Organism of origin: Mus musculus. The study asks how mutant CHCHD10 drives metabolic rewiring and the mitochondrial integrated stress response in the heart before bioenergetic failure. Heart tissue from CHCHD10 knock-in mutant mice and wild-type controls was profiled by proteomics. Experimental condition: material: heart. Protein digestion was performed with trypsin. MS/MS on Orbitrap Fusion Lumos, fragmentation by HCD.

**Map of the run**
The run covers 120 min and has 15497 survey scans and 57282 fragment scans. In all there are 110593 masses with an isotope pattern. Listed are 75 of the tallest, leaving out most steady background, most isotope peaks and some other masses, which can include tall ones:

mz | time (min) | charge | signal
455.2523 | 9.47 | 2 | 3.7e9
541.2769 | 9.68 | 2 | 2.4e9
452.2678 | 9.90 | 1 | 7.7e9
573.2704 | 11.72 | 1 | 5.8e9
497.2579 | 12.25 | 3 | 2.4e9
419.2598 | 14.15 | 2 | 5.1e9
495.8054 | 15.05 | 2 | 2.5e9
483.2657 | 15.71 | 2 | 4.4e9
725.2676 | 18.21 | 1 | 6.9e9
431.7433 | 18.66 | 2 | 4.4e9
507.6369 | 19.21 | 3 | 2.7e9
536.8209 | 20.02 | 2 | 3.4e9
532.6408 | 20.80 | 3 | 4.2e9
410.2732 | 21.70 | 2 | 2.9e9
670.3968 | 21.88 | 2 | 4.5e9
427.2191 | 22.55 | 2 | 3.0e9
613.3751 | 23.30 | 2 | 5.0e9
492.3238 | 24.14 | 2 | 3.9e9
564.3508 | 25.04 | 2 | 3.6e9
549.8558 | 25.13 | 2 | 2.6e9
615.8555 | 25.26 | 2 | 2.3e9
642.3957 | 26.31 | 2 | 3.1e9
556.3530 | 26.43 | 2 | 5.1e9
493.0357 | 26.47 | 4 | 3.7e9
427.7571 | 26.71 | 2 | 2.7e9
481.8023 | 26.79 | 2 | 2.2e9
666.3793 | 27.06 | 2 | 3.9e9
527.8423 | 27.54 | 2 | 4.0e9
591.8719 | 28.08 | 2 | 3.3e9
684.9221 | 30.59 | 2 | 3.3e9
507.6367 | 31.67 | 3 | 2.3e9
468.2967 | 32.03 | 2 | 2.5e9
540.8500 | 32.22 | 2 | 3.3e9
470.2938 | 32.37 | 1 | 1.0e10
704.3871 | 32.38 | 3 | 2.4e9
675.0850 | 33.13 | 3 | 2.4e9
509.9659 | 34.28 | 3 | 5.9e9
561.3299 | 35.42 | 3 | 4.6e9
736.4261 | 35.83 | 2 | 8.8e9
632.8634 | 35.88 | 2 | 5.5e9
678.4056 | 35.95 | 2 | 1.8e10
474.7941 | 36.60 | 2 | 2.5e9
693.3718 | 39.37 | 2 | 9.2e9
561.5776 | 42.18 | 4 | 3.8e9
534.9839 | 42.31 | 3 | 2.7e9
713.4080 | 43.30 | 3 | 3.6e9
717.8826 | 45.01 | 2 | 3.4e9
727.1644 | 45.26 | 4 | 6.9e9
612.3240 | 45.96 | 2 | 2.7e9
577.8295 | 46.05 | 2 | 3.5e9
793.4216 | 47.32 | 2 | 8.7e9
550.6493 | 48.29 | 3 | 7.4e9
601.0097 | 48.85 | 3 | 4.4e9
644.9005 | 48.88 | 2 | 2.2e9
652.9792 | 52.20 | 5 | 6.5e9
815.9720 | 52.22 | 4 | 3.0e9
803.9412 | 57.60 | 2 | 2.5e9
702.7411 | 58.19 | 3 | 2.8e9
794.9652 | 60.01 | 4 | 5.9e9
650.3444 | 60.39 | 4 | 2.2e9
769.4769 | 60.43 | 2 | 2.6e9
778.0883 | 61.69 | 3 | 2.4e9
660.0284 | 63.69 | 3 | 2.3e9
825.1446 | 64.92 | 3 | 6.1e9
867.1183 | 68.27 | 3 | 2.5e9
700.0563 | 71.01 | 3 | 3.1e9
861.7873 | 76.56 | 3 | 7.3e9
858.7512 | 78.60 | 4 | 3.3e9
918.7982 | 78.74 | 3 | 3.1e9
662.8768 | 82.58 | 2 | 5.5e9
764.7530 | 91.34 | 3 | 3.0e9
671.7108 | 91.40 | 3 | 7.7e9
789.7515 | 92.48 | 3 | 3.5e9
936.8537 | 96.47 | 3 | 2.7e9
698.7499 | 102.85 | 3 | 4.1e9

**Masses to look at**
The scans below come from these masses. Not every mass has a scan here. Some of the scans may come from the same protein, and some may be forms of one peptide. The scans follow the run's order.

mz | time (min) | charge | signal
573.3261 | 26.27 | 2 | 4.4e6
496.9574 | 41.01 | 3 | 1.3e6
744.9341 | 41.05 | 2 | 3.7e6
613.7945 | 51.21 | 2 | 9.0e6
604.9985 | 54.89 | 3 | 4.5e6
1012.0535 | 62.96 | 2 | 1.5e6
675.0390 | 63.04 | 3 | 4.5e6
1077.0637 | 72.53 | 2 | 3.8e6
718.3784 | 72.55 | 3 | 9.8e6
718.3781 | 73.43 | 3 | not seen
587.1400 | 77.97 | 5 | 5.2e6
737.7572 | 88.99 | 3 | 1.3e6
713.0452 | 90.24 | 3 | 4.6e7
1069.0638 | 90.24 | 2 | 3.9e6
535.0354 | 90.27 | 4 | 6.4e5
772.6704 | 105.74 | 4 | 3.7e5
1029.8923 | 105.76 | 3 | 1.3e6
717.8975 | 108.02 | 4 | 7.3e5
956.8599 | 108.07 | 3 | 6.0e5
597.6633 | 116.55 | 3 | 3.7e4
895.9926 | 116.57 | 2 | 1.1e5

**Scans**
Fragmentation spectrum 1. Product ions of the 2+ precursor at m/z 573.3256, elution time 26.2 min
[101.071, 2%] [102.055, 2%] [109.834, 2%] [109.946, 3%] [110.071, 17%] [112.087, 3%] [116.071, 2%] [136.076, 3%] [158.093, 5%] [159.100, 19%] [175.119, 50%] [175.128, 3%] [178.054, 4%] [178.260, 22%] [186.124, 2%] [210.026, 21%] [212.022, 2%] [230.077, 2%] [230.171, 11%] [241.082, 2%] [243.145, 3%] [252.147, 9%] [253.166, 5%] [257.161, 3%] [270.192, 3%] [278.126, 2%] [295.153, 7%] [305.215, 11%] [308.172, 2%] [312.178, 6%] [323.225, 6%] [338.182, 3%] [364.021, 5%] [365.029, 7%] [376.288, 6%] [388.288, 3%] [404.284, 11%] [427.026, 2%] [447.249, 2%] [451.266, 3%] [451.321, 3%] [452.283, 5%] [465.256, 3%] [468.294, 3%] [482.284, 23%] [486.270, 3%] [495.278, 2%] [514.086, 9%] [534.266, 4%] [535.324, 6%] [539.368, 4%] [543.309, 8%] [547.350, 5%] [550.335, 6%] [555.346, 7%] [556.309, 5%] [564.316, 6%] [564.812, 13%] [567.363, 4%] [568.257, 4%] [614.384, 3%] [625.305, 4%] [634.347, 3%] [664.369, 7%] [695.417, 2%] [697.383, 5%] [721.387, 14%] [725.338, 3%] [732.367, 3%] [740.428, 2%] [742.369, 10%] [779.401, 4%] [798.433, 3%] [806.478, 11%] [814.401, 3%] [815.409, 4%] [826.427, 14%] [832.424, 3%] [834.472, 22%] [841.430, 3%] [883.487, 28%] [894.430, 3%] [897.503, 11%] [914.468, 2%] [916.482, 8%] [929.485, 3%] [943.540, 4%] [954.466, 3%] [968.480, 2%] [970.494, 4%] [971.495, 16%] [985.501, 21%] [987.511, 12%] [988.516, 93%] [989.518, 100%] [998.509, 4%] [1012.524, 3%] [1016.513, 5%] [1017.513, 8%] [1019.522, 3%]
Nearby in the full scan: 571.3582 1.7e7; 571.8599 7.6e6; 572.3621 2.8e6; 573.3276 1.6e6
Fragment assignments: y1 +R 175.119, y2 +H 312.178, y4 +GL 482.284, y6 +ME 742.369, b1 +[TMTpro]-V 404.284, b2 +M 535.324, b3 +E 664.369, b4 +G 721.387, b5 +L 834.472, b6^2 +H 486.270, y1-17 158.093, y2-17 295.153, y4-17 465.256, y6-17 725.338, a1 376.288, a5 806.478, prec-18^2 564.316, prec-17^2 564.812, internal-GLH 308.172, imm(E) 102.055, imm(H) 110.071, imm(R-17) 112.087, tag ion 305.215
Proposed peptide: [TMTpro]-VMEGLHR (confident, 98%)

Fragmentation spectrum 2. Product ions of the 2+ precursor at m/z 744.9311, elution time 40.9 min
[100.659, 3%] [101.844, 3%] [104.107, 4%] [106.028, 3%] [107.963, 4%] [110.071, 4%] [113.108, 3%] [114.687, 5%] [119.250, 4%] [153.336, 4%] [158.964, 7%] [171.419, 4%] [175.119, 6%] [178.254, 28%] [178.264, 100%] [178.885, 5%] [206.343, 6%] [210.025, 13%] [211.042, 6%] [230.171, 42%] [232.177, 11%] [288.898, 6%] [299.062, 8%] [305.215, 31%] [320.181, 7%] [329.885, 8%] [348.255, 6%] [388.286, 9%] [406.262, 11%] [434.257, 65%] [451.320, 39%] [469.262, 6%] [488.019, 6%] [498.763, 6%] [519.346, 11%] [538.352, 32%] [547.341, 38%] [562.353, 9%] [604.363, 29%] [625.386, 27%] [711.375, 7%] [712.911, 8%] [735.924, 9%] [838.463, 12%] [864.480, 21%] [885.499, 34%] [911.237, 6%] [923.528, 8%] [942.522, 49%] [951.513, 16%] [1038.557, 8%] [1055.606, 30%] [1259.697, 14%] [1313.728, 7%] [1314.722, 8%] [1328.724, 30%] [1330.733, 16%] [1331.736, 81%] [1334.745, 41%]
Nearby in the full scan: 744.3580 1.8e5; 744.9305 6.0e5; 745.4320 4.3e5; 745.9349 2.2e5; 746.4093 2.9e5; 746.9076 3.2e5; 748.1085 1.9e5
Fragment assignments: y1 +K[TMTpro] 451.320, y2 +S 538.352, y3 +S 625.386, y5 +PY 885.499, y6 +G 942.522, y7 +L 1055.606, b1 +[TMTpro]-E 434.257, b2 +L 547.341, b3 +G 604.363, b5 +PY 864.480, b6 +S 951.513, a1 406.262, a2 519.346, prec-18^2 735.924, tag ion 305.215
Proposed peptide: [TMTpro]-ELGPYSSK[TMTpro] (confident, 99%)

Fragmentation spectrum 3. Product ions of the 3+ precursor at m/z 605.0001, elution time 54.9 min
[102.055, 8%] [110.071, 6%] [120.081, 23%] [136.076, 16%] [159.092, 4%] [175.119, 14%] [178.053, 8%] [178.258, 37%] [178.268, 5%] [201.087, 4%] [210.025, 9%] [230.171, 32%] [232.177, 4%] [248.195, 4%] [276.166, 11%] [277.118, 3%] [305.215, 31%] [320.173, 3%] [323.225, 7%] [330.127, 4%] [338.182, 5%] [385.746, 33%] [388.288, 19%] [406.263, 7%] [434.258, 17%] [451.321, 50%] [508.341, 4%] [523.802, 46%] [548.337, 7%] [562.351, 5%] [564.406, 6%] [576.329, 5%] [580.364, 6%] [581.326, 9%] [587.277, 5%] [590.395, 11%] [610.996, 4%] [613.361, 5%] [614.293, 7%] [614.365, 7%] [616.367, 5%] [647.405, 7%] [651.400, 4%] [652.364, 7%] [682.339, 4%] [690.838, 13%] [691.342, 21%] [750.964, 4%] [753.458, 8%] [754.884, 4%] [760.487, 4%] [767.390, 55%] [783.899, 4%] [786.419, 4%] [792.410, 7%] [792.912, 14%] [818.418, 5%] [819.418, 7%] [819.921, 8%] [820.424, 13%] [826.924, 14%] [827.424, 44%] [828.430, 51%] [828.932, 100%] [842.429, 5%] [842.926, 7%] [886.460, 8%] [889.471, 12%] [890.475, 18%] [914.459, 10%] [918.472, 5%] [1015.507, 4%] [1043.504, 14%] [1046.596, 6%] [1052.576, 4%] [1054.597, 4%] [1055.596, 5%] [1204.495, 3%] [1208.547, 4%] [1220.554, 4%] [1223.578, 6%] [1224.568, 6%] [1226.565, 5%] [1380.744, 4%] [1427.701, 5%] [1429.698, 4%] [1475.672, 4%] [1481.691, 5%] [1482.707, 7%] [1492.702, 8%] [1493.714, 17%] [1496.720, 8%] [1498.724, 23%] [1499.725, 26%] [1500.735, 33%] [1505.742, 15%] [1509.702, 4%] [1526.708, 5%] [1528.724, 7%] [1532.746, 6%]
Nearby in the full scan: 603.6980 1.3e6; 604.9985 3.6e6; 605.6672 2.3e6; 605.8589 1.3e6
Fragment assignments: y1 +K[TMTpro] 451.321, y3^2 +YR 385.746, y5 +FE 1046.596, y5^2 523.802, b1 +[TMTpro]-E 434.258, b2 +F 581.326, b3 +A 652.364, b4 +D 767.390, b5 +F 914.459, b6 +E 1043.504, y2-17 590.395, y3-17 753.458, a1 406.263, a5 886.460, a6 1015.507, imm(E) 102.055, imm(F) 120.081, imm(Y) 136.076, tag ion 305.215
Proposed peptide: [TMTpro]-EFADFEYRK[TMTpro] (confident, 99%)

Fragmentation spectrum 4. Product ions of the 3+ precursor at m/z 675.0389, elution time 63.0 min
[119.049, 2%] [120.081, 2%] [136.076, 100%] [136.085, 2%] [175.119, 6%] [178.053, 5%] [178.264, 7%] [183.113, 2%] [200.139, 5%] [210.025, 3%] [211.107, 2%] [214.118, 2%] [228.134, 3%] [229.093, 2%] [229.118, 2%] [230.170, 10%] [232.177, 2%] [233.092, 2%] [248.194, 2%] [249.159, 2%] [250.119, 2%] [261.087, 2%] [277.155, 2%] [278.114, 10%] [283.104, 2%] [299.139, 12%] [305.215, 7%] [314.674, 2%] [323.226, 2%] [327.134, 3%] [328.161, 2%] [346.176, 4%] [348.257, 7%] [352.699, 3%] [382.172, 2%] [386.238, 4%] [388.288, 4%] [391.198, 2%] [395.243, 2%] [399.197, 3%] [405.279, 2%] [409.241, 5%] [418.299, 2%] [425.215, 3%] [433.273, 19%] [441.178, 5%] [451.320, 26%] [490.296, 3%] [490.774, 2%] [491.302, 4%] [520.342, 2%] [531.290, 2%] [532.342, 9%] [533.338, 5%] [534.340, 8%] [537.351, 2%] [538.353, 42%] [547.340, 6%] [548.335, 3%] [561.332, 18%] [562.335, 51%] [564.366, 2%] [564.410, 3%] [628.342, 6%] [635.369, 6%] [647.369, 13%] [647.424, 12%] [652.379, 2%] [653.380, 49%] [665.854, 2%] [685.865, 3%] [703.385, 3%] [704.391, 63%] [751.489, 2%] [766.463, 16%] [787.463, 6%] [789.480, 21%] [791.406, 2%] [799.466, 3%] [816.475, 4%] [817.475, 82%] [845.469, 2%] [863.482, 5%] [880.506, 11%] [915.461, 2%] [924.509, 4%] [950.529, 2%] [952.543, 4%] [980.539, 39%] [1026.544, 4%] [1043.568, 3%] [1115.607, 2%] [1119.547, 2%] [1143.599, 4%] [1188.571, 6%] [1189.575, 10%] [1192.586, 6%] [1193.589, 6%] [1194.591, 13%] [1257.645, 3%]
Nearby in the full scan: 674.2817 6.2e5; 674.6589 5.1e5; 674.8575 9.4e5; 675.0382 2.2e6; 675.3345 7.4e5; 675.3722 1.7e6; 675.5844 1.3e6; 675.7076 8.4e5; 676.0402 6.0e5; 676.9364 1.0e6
Fragment assignments: y1 +K[TMTpro] 451.320, y2 +S 538.353, y3 +D 653.380, y4 +L 766.463, y5 +N 880.506, y6 +Y 1043.568, b1 +[TMTpro]-Q 433.273, b2 +V 532.342, b3 +D 647.369, b4 +G 704.391, b5 +I 817.475, b6 +Y 980.539, b7 +Y 1143.599, b8 +N 1257.645, y2-18 520.342, y3-18 635.369, y5-17 863.482, y6-17 1026.544, b5-18 799.466, a1 405.279, a5 789.480, a6 952.543, a7 1115.607, internal-NL-28 200.139, internal-NL 228.134, internal-LD 229.118, internal-IY-28 249.159, internal-YN-28 250.119, internal-IY 277.155, internal-YN 278.114, internal-YY-28 299.139, internal-YY 327.134, internal-YNL 391.198, internal-YYN 441.178, imm(Y) 136.076, tag ion 305.215
Proposed peptide: [TMTpro]-QVDGIYYNLDSK[TMTpro] (confident, 99%)

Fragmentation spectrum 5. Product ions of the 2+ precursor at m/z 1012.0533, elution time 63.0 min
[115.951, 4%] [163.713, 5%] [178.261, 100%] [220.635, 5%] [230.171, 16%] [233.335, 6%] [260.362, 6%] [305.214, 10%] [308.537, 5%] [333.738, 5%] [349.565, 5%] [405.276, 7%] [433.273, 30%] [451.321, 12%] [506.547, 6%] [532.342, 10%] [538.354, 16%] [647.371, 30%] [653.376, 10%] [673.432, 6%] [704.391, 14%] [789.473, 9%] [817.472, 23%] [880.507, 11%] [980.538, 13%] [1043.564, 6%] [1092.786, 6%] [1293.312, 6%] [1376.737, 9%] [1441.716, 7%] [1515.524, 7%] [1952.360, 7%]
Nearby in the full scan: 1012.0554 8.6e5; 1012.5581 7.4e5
Same neutral mass as scan 4, in a different charge state and at about the same time. Recurring here: that scan's b4, b5, b6, y1, y2, y3, y5 and y6.
Fragment assignments: y1 +K[TMTpro] 451.321, y2 +S 538.354, y3 +D 653.376, y5 +NL 880.507, y6 +Y 1043.564, y9 +GIY 1376.737, b1 +[TMTpro]-Q 433.273, b2 +V 532.342, b3 +D 647.371, b4 +G 704.391, b5 +I 817.472, b6 +Y 980.538, a1 405.276, tag ion 305.214
Proposed peptide: [TMTpro]-QVDGIYYNLDSK[TMTpro] (confident, 99%)

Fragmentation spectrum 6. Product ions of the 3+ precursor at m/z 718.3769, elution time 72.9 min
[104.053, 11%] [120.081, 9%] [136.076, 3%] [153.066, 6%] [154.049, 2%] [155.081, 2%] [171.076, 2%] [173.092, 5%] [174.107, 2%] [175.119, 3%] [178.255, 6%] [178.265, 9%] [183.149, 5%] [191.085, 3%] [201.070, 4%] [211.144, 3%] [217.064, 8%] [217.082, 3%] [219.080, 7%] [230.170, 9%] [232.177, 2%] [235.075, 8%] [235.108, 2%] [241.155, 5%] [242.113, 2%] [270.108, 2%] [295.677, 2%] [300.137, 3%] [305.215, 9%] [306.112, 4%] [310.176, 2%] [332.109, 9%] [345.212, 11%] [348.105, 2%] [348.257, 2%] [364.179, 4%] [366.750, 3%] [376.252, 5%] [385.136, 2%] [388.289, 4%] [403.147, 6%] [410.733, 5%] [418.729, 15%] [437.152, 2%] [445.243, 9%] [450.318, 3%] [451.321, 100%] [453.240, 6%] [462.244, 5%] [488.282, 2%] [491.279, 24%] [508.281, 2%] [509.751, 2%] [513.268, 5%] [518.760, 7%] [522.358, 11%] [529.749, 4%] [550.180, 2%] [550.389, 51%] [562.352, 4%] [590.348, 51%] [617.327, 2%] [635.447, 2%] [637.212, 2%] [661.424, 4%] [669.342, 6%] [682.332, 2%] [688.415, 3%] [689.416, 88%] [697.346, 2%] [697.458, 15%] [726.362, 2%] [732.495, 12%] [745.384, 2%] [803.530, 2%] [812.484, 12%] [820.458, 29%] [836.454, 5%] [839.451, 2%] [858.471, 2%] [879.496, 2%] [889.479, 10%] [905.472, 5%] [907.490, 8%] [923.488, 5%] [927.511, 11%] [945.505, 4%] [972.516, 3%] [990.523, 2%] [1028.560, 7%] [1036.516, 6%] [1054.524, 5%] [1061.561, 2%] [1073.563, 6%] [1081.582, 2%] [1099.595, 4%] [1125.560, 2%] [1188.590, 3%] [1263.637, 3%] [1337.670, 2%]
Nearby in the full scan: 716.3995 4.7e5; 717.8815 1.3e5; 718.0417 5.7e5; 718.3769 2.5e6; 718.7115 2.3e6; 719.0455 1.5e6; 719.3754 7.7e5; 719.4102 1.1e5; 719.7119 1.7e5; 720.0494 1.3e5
Fragment assignments: y1 +K[TMTpro] 451.321, y2 +V 550.389, y3 +F 697.458, y4 +D 812.484, y5 +D 927.511, y6 +T 1028.560, y7 +A 1099.595, b1 +[TMTpro]-A 376.252, b2 +D 491.279, b3 +V 590.348, b4 +V 689.416, b5 +M[Oxidation] 836.454, b6 +S 923.488, b7 +M 1054.524, b8 +A 1125.560, y7-18 1081.582, b6-18 905.472, b7-64 990.523, b7-18 1036.516, b8-64 1061.561, a1 348.257, a3 562.352, a4 661.424, internal-AT-18 155.081, internal-AT 173.092, internal-SM-28 191.085, internal-SM-18 201.070, internal-M[Oxidation]S-18 217.064, internal-TD 217.082, internal-SM 219.080, internal-M[Oxidation]S 235.075, internal-TDD 332.109, internal-ATDD 403.147, internal-M[Oxidation]SMA 437.152, imm(M) 104.053, imm(F) 120.081, tag ion 305.215
Proposed peptide: [TMTpro]-ADVVM[Oxidation]SMATDDFVK[TMTpro] (leaning, 65%); [TMTpro]-ADVVMSM[Oxidation]ATDDFVK[TMTpro] (doubtful, 30%)
Localization is not certain.

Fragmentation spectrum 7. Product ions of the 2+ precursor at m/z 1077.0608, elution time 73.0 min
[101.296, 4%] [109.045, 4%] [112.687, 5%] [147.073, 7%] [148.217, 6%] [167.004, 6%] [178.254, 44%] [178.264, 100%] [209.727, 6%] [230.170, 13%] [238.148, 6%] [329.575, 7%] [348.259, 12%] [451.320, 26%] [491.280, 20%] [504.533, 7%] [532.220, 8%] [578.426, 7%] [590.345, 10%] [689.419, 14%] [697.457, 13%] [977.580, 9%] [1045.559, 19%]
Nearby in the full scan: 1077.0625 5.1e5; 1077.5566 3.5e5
Fragment assignments: y1 +K[TMTpro] 451.320, y3 +FV 697.457, b2 +[TMTpro]-AD 491.280, b3 +V 590.345, b4 +V 689.419, a1 348.259
Proposed peptide: [TMTpro]-ADVVM[Oxidation]SMATDDFVK[TMTpro] (tentative, 45%); [TMTpro]-ADVVMSM[Oxidation]ATDDFVK[TMTpro] (tentative, 45%)
Localization is not certain.

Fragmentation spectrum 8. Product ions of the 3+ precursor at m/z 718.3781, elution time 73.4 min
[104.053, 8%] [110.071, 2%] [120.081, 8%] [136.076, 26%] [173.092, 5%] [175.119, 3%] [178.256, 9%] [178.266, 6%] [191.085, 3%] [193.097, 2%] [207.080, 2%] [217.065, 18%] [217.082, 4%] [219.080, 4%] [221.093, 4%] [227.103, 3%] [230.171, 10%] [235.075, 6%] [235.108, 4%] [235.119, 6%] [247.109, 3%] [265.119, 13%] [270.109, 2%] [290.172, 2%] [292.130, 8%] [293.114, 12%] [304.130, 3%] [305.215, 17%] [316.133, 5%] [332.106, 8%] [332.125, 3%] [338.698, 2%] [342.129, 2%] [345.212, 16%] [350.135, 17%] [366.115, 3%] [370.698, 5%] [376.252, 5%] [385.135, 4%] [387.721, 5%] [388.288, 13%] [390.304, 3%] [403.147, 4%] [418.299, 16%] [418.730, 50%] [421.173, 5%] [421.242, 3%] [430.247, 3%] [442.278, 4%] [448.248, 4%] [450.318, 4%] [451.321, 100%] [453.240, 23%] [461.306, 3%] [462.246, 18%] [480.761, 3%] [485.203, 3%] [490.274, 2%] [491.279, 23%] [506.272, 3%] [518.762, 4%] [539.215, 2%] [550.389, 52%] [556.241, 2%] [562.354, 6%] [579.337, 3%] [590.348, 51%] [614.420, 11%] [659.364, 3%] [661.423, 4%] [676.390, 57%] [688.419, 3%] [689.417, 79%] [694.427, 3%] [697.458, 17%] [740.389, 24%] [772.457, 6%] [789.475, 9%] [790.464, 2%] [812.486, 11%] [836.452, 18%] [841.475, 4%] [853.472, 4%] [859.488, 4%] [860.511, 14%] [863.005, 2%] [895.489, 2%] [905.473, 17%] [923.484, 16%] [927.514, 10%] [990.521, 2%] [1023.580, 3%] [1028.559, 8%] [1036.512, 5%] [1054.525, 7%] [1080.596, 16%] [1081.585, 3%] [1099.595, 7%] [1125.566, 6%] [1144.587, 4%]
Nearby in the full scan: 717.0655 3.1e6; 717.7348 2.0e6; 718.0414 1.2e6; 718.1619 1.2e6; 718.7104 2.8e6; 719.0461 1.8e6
Fragment assignments: y1 +K[TMTpro] 451.321, y2 +V 550.389, y3 +F 697.458, y4 +D 812.486, y5 +D 927.514, y6 +T 1028.559, y7 +A 1099.595, b1 +[TMTpro]-A 376.252, b2 +D 491.279, b3 +V 590.348, b4 +V 689.417, b5 +M[Oxidation] 836.452, b6 +S 923.484, b7 +M 1054.525, b8 +A 1125.566, y6-17^2 506.272, y7-18 1081.585, b5-64 772.457, b6-64 859.488, b6-18 905.473, b7-64 990.521, b7-18 1036.512, a3 562.354, a4 661.423, a6 895.489, internal-AT 173.092, internal-SM-28 191.085, internal-M[Oxidation]S-28 207.080, internal-M[Oxidation]S-18 217.065, internal-TD 217.082, internal-SM 219.080, internal-M[Oxidation]S 235.075, internal-VM[Oxidation] 247.109, internal-MAT 304.130, internal-M[Oxidation]SM 366.115, internal-ATDD 403.147, imm(M) 104.053, imm(F) 120.081, tag ion 305.215
Proposed peptide: [TMTpro]-ADVVM[Oxidation]SMATDDFVK[TMTpro] (confident, 99%)

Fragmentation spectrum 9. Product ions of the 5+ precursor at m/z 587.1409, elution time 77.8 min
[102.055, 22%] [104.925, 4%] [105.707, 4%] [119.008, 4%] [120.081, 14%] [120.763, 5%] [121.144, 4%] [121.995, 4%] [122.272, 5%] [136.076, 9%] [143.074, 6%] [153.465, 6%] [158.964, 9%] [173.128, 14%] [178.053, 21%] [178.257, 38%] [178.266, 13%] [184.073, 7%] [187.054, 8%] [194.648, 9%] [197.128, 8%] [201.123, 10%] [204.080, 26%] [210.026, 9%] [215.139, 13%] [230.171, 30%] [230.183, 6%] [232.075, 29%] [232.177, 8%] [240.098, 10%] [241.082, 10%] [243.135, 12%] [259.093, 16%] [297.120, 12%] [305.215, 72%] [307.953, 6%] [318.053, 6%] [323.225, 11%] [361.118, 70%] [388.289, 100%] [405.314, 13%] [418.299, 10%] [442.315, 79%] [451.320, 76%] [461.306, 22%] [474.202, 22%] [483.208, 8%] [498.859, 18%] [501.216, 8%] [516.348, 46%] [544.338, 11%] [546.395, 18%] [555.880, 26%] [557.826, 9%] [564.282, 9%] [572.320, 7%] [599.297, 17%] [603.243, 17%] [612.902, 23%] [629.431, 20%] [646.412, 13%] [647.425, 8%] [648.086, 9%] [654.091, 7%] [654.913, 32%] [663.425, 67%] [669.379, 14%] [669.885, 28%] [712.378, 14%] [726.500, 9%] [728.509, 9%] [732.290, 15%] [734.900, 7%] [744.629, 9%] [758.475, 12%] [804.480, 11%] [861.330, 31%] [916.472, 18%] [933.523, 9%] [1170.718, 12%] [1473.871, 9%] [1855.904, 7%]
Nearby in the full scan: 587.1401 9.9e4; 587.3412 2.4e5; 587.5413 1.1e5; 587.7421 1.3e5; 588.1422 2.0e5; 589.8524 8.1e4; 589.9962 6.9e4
Fragment assignments: no assignments
Proposed peptide: unidentified

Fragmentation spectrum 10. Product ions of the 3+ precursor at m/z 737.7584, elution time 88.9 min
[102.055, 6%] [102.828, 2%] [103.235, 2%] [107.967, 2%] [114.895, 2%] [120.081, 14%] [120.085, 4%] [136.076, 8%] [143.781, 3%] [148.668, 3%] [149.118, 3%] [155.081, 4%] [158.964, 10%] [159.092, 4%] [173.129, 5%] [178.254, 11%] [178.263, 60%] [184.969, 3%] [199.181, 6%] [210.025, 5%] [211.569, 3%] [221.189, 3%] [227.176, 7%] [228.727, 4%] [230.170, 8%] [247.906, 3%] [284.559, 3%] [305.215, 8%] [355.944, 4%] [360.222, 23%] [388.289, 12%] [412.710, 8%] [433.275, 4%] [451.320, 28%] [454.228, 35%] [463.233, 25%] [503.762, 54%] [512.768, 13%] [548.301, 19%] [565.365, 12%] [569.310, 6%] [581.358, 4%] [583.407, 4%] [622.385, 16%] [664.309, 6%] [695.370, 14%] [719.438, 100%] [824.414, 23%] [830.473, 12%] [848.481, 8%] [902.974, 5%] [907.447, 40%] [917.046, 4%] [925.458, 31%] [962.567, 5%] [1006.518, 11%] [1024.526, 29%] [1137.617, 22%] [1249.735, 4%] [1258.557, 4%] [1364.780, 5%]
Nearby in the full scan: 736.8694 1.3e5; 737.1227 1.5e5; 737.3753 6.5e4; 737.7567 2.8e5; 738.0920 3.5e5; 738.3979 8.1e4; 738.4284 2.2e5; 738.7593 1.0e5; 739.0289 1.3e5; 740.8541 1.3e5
Fragment assignments: y1 +K[TMTpro] 451.320, y2 +N 565.365, y3 +G 622.385, y4 +P 719.438, y4^2 360.222, y5 +E 848.481, b1 +[TMTpro]-Q 433.275, b2 +D 548.301, b3 +F 695.370, b4 +E 824.414, b5 +T 925.458, b6 +V 1024.526, b7 +L 1137.617, y5-18 830.473, b5-18 907.447, b6-18 1006.518, internal-PG 155.081, internal-LL-28 199.181, internal-LL 227.176, imm(E) 102.055, imm(F) 120.081, tag ion 305.215
Proposed peptide: [TMTpro]-QDFETVLLLEPGNK[TMTpro] (confident, 99%)

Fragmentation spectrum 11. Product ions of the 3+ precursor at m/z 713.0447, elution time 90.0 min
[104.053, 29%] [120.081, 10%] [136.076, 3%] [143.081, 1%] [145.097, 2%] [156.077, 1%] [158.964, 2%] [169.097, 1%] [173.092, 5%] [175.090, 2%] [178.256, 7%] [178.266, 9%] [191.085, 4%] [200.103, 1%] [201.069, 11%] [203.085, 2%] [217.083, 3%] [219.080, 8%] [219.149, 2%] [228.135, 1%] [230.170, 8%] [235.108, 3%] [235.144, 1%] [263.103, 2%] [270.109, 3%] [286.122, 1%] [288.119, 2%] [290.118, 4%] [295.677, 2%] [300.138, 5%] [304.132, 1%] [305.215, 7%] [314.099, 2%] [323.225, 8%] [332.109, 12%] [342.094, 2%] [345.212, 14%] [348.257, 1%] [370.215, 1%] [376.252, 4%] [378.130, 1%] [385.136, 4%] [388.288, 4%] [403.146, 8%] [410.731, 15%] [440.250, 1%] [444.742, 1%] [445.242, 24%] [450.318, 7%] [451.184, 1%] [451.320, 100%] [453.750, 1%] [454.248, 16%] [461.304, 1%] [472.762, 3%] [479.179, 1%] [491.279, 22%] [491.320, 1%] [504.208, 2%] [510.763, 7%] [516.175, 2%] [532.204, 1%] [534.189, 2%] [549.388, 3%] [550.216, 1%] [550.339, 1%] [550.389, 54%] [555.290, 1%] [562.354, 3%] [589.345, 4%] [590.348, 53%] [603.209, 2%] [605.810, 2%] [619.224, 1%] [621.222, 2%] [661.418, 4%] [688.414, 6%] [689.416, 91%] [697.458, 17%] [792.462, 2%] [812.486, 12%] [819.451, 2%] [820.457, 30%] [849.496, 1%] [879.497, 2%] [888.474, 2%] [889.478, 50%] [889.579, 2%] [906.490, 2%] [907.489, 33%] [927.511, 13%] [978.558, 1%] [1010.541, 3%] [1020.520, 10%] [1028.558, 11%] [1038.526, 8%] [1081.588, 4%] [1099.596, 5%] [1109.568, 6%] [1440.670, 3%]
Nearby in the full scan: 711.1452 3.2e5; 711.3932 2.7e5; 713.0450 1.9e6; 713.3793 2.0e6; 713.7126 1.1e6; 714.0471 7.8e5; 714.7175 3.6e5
Compared with scan 8, this peptide measures about 16.00 Da lighter. Shared peaks include scan 8's b4, y1, y2, y3, y4, y5, y6 and y7. Shifted by that mass: scan 8's b5 to 820.457, b6 to 907.489, b7 to 1038.526, b8 to 1109.568.
Fragment assignments: y1 +K[TMTpro] 451.320, y2 +V 550.389, y3 +F 697.458, y4 +D 812.486, y5 +D 927.511, y6 +T 1028.558, y7 +A 1099.596, b1 +[TMTpro]-A 376.252, b2 +D 491.279, b3 +V 590.348, b4 +V 689.416, b5 +M 820.457, b6 +S 907.489, b7 +M 1038.526, b8 +A 1109.568, b11 +TDD 1440.670, y6-18 1010.541, y7-18 1081.588, b6-18 889.478, b7-18 1020.520, a1 348.257, a3 562.354, a4 661.418, a5 792.462, a6 879.497, internal-AT-28 145.097, internal-AT 173.092, internal-MA-28 175.090, internal-MS-28 191.085, internal-MS-18 201.069, internal-MA 203.085, internal-TD 217.083, internal-MS 219.080, internal-DF-28 235.108, internal-DF 263.103, internal-ATD-18 270.109, internal-MAT-18 286.122, internal-ATD 288.119, internal-SMA 290.118, internal-MAT 304.132, internal-TDD-18 314.099, internal-TDD 332.109, internal-DDF 378.130, internal-ATDD 403.146, internal-TDDF 479.179, imm(M) 104.053, imm(F) 120.081, tag ion 305.215
Proposed peptide: [TMTpro]-ADVVMSMATDDFVK[TMTpro] (confident, 99%)

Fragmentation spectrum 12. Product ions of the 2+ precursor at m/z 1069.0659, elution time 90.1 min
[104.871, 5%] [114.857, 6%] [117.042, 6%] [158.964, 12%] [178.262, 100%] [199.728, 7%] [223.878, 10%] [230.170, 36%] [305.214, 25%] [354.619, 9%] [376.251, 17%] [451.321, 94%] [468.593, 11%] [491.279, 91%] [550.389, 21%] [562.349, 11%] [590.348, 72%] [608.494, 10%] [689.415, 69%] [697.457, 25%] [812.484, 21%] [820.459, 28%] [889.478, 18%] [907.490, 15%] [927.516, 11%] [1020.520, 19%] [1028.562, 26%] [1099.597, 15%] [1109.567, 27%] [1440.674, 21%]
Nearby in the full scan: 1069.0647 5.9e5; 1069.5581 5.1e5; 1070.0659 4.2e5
Same neutral mass as scan 11, at another charge and at about the same time. The peaks in common include scan 11's b11, y1, y2, y3, y4, y5, y6 and y7.
Fragment assignments: y1 +K[TMTpro] 451.321, y2 +V 550.389, y3 +F 697.457, y4 +D 812.484, y5 +D 927.516, y6 +T 1028.562, y7 +A 1099.597, b1 +[TMTpro]-A 376.251, b2 +D 491.279, b3 +V 590.348, b4 +V 689.415, b5 +M 820.459, b6 +S 907.490, b8 +MA 1109.567, b11 +TDD 1440.674, b6-18 889.478, b7-18 1020.520, a3 562.349, tag ion 305.214
Proposed peptide: [TMTpro]-ADVVMSMATDDFVK[TMTpro] (confident, 99%)

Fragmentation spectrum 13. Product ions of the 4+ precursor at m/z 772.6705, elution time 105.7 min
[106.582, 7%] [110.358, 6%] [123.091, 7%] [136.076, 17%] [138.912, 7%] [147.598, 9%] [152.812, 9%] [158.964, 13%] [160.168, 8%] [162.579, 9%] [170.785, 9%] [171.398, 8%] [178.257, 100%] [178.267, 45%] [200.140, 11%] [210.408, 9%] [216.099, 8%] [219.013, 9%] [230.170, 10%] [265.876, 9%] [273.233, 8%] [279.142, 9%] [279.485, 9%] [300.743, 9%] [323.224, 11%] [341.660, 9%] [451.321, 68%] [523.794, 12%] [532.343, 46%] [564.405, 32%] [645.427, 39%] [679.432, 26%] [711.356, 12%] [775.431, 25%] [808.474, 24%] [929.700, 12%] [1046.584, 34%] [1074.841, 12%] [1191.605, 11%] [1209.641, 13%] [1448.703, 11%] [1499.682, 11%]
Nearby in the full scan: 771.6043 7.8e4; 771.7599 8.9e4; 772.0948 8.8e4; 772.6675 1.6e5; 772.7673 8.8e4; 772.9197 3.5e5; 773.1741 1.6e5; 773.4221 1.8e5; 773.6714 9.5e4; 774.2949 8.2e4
Fragment assignments: y1 +K[TMTpro] 451.321, y2 +L 564.405, y3 +D 679.432, y4 +E 808.474, b3 +[TMTpro]-AGV 532.343, b4 +L 645.427, b8 1046.584, b9 +Y 1209.641, internal-SQ 216.099, imm(Y) 136.076
Proposed peptide: [TMTpro]-AGVLSQADYLNLVQC[Carbamidomethyl]ETLEDLK[TMTpro] (fairly confident, 90%)

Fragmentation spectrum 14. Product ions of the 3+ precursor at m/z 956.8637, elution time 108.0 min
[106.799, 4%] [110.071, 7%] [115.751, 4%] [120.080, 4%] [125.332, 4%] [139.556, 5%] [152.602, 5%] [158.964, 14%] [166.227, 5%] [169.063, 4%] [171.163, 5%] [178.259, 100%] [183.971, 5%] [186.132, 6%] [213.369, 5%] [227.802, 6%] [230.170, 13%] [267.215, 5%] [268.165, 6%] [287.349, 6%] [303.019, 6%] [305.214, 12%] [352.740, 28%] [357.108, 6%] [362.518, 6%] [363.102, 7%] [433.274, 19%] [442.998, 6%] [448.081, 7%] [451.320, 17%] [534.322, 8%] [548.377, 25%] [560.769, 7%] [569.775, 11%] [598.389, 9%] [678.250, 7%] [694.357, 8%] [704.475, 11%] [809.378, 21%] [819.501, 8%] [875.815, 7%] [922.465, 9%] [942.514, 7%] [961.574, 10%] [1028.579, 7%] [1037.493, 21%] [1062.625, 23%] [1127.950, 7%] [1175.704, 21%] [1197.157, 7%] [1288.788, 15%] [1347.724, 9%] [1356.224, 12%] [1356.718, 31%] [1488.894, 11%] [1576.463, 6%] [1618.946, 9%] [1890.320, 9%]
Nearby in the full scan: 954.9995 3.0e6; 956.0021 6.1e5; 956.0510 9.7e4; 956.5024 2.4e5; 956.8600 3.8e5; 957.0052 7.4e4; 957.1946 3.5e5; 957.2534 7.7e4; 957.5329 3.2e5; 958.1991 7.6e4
Fragment assignments: y1 +K[TMTpro] 451.320, y2 +P 548.377, y3 +R 704.475, y3^2 352.740, y4 +D 819.501, y6 +AA 961.574, y7 +T 1062.625, y8 +L 1175.704, y9 +L 1288.788, y11 +SL 1488.894, b1 +[TMTpro]-Q 433.274, b2 +T 534.322, b3 +C[Carbamidomethyl] 694.357, b4 +D 809.378, b5 +L 922.465, b6 +D 1037.493, tag ion 305.214
Proposed peptide: [TMTpro]-QTC[Carbamidomethyl]DLDTLESLLLTAADRPK[TMTpro] (confident, 99%)

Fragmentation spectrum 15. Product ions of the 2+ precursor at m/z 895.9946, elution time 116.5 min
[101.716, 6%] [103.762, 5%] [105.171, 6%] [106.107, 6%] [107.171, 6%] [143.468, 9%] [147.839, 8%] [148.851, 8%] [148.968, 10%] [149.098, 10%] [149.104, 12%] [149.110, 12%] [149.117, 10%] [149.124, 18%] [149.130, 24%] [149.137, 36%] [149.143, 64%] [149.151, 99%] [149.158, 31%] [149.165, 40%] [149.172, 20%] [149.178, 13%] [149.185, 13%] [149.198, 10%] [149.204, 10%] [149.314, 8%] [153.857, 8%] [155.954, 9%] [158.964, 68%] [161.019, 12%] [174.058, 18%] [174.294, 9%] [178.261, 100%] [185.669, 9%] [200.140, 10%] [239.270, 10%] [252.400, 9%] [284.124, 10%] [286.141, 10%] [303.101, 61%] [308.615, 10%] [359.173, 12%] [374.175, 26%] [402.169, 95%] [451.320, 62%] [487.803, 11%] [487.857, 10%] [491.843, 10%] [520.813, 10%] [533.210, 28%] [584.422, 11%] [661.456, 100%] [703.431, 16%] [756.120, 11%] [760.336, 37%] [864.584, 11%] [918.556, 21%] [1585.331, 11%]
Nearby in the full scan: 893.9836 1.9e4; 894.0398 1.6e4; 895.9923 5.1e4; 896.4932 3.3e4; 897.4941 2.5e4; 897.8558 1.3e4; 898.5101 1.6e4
Fragment assignments: y1 +K[TMTpro] 451.320, y3 +PI 661.456, y5 +EQ 918.556, b1 +[Acetyl]-M 174.058, b2 +E 303.101, b3 +V 402.169, b4 +M 533.210, b6 +NL 760.336, a3 374.175, internal-MNL 359.173
Proposed peptide: [Acetyl]-MEVMNLIEQPIK[TMTpro] (confident, 99%)

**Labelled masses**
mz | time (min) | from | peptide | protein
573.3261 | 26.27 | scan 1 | [TMTpro]-VMEGLHR | Uggt1
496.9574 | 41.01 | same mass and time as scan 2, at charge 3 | [TMTpro]-ELGPYSSK[TMTpro] | Capn2
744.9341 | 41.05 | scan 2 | [TMTpro]-ELGPYSSK[TMTpro] | Capn2
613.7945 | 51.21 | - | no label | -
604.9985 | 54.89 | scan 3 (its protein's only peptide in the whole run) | [TMTpro]-EFADFEYRK[TMTpro] | Lsm14a (rests on one peptide)
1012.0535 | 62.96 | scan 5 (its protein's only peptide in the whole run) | [TMTpro]-QVDGIYYNLDSK[TMTpro] | Josd2 (rests on one peptide)
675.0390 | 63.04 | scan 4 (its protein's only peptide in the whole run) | [TMTpro]-QVDGIYYNLDSK[TMTpro] | Josd2 (rests on one peptide)
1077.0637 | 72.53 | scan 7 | [TMTpro]-ADVVM[Oxidation]SMATDDFVK[TMTpro] (site uncertain) | Hsdl2
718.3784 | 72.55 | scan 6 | [TMTpro]-ADVVM[Oxidation]SMATDDFVK[TMTpro] (site uncertain) | Hsdl2
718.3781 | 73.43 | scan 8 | [TMTpro]-ADVVM[Oxidation]SMATDDFVK[TMTpro] | Hsdl2
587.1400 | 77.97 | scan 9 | no label | -
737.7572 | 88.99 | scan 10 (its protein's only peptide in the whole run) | [TMTpro]-QDFETVLLLEPGNK[TMTpro] | Rpap3 (rests on one peptide)
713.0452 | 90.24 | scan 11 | [TMTpro]-ADVVMSMATDDFVK[TMTpro] | Hsdl2
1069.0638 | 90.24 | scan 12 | [TMTpro]-ADVVMSMATDDFVK[TMTpro] | Hsdl2
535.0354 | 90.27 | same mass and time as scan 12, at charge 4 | [TMTpro]-ADVVMSMATDDFVK[TMTpro] | Hsdl2
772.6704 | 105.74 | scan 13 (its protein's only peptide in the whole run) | [TMTpro]-AGVLSQADYLNLVQC[Carbamidomethyl]ETLEDLK[TMTpro] | Atp6v0d1 (rests on one peptide)
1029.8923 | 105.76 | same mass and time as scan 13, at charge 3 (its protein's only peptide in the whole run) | [TMTpro]-AGVLSQADYLNLVQC[Carbamidomethyl]ETLEDLK[TMTpro] | Atp6v0d1 (rests on one peptide)
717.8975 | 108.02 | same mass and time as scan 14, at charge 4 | [TMTpro]-QTC[Carbamidomethyl]DLDTLESLLLTAADRPK[TMTpro] | Uggt1
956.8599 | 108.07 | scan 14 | [TMTpro]-QTC[Carbamidomethyl]DLDTLESLLLTAADRPK[TMTpro] | Uggt1
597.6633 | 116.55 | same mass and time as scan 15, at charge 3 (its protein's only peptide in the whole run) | [Acetyl]-MEVMNLIEQPIK[TMTpro] | Jup (rests on one peptide)
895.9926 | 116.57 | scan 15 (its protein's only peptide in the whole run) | [Acetyl]-MEVMNLIEQPIK[TMTpro] | Jup (rests on one peptide)

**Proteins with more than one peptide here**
- Scans 1 and 14: 2 peptides of UDP-glucose:glycoprotein glucosyltransferase 1 (Uggt1, Q6P5E4). These scans cover residues 157-176 and 420-426 of its 1551 residues.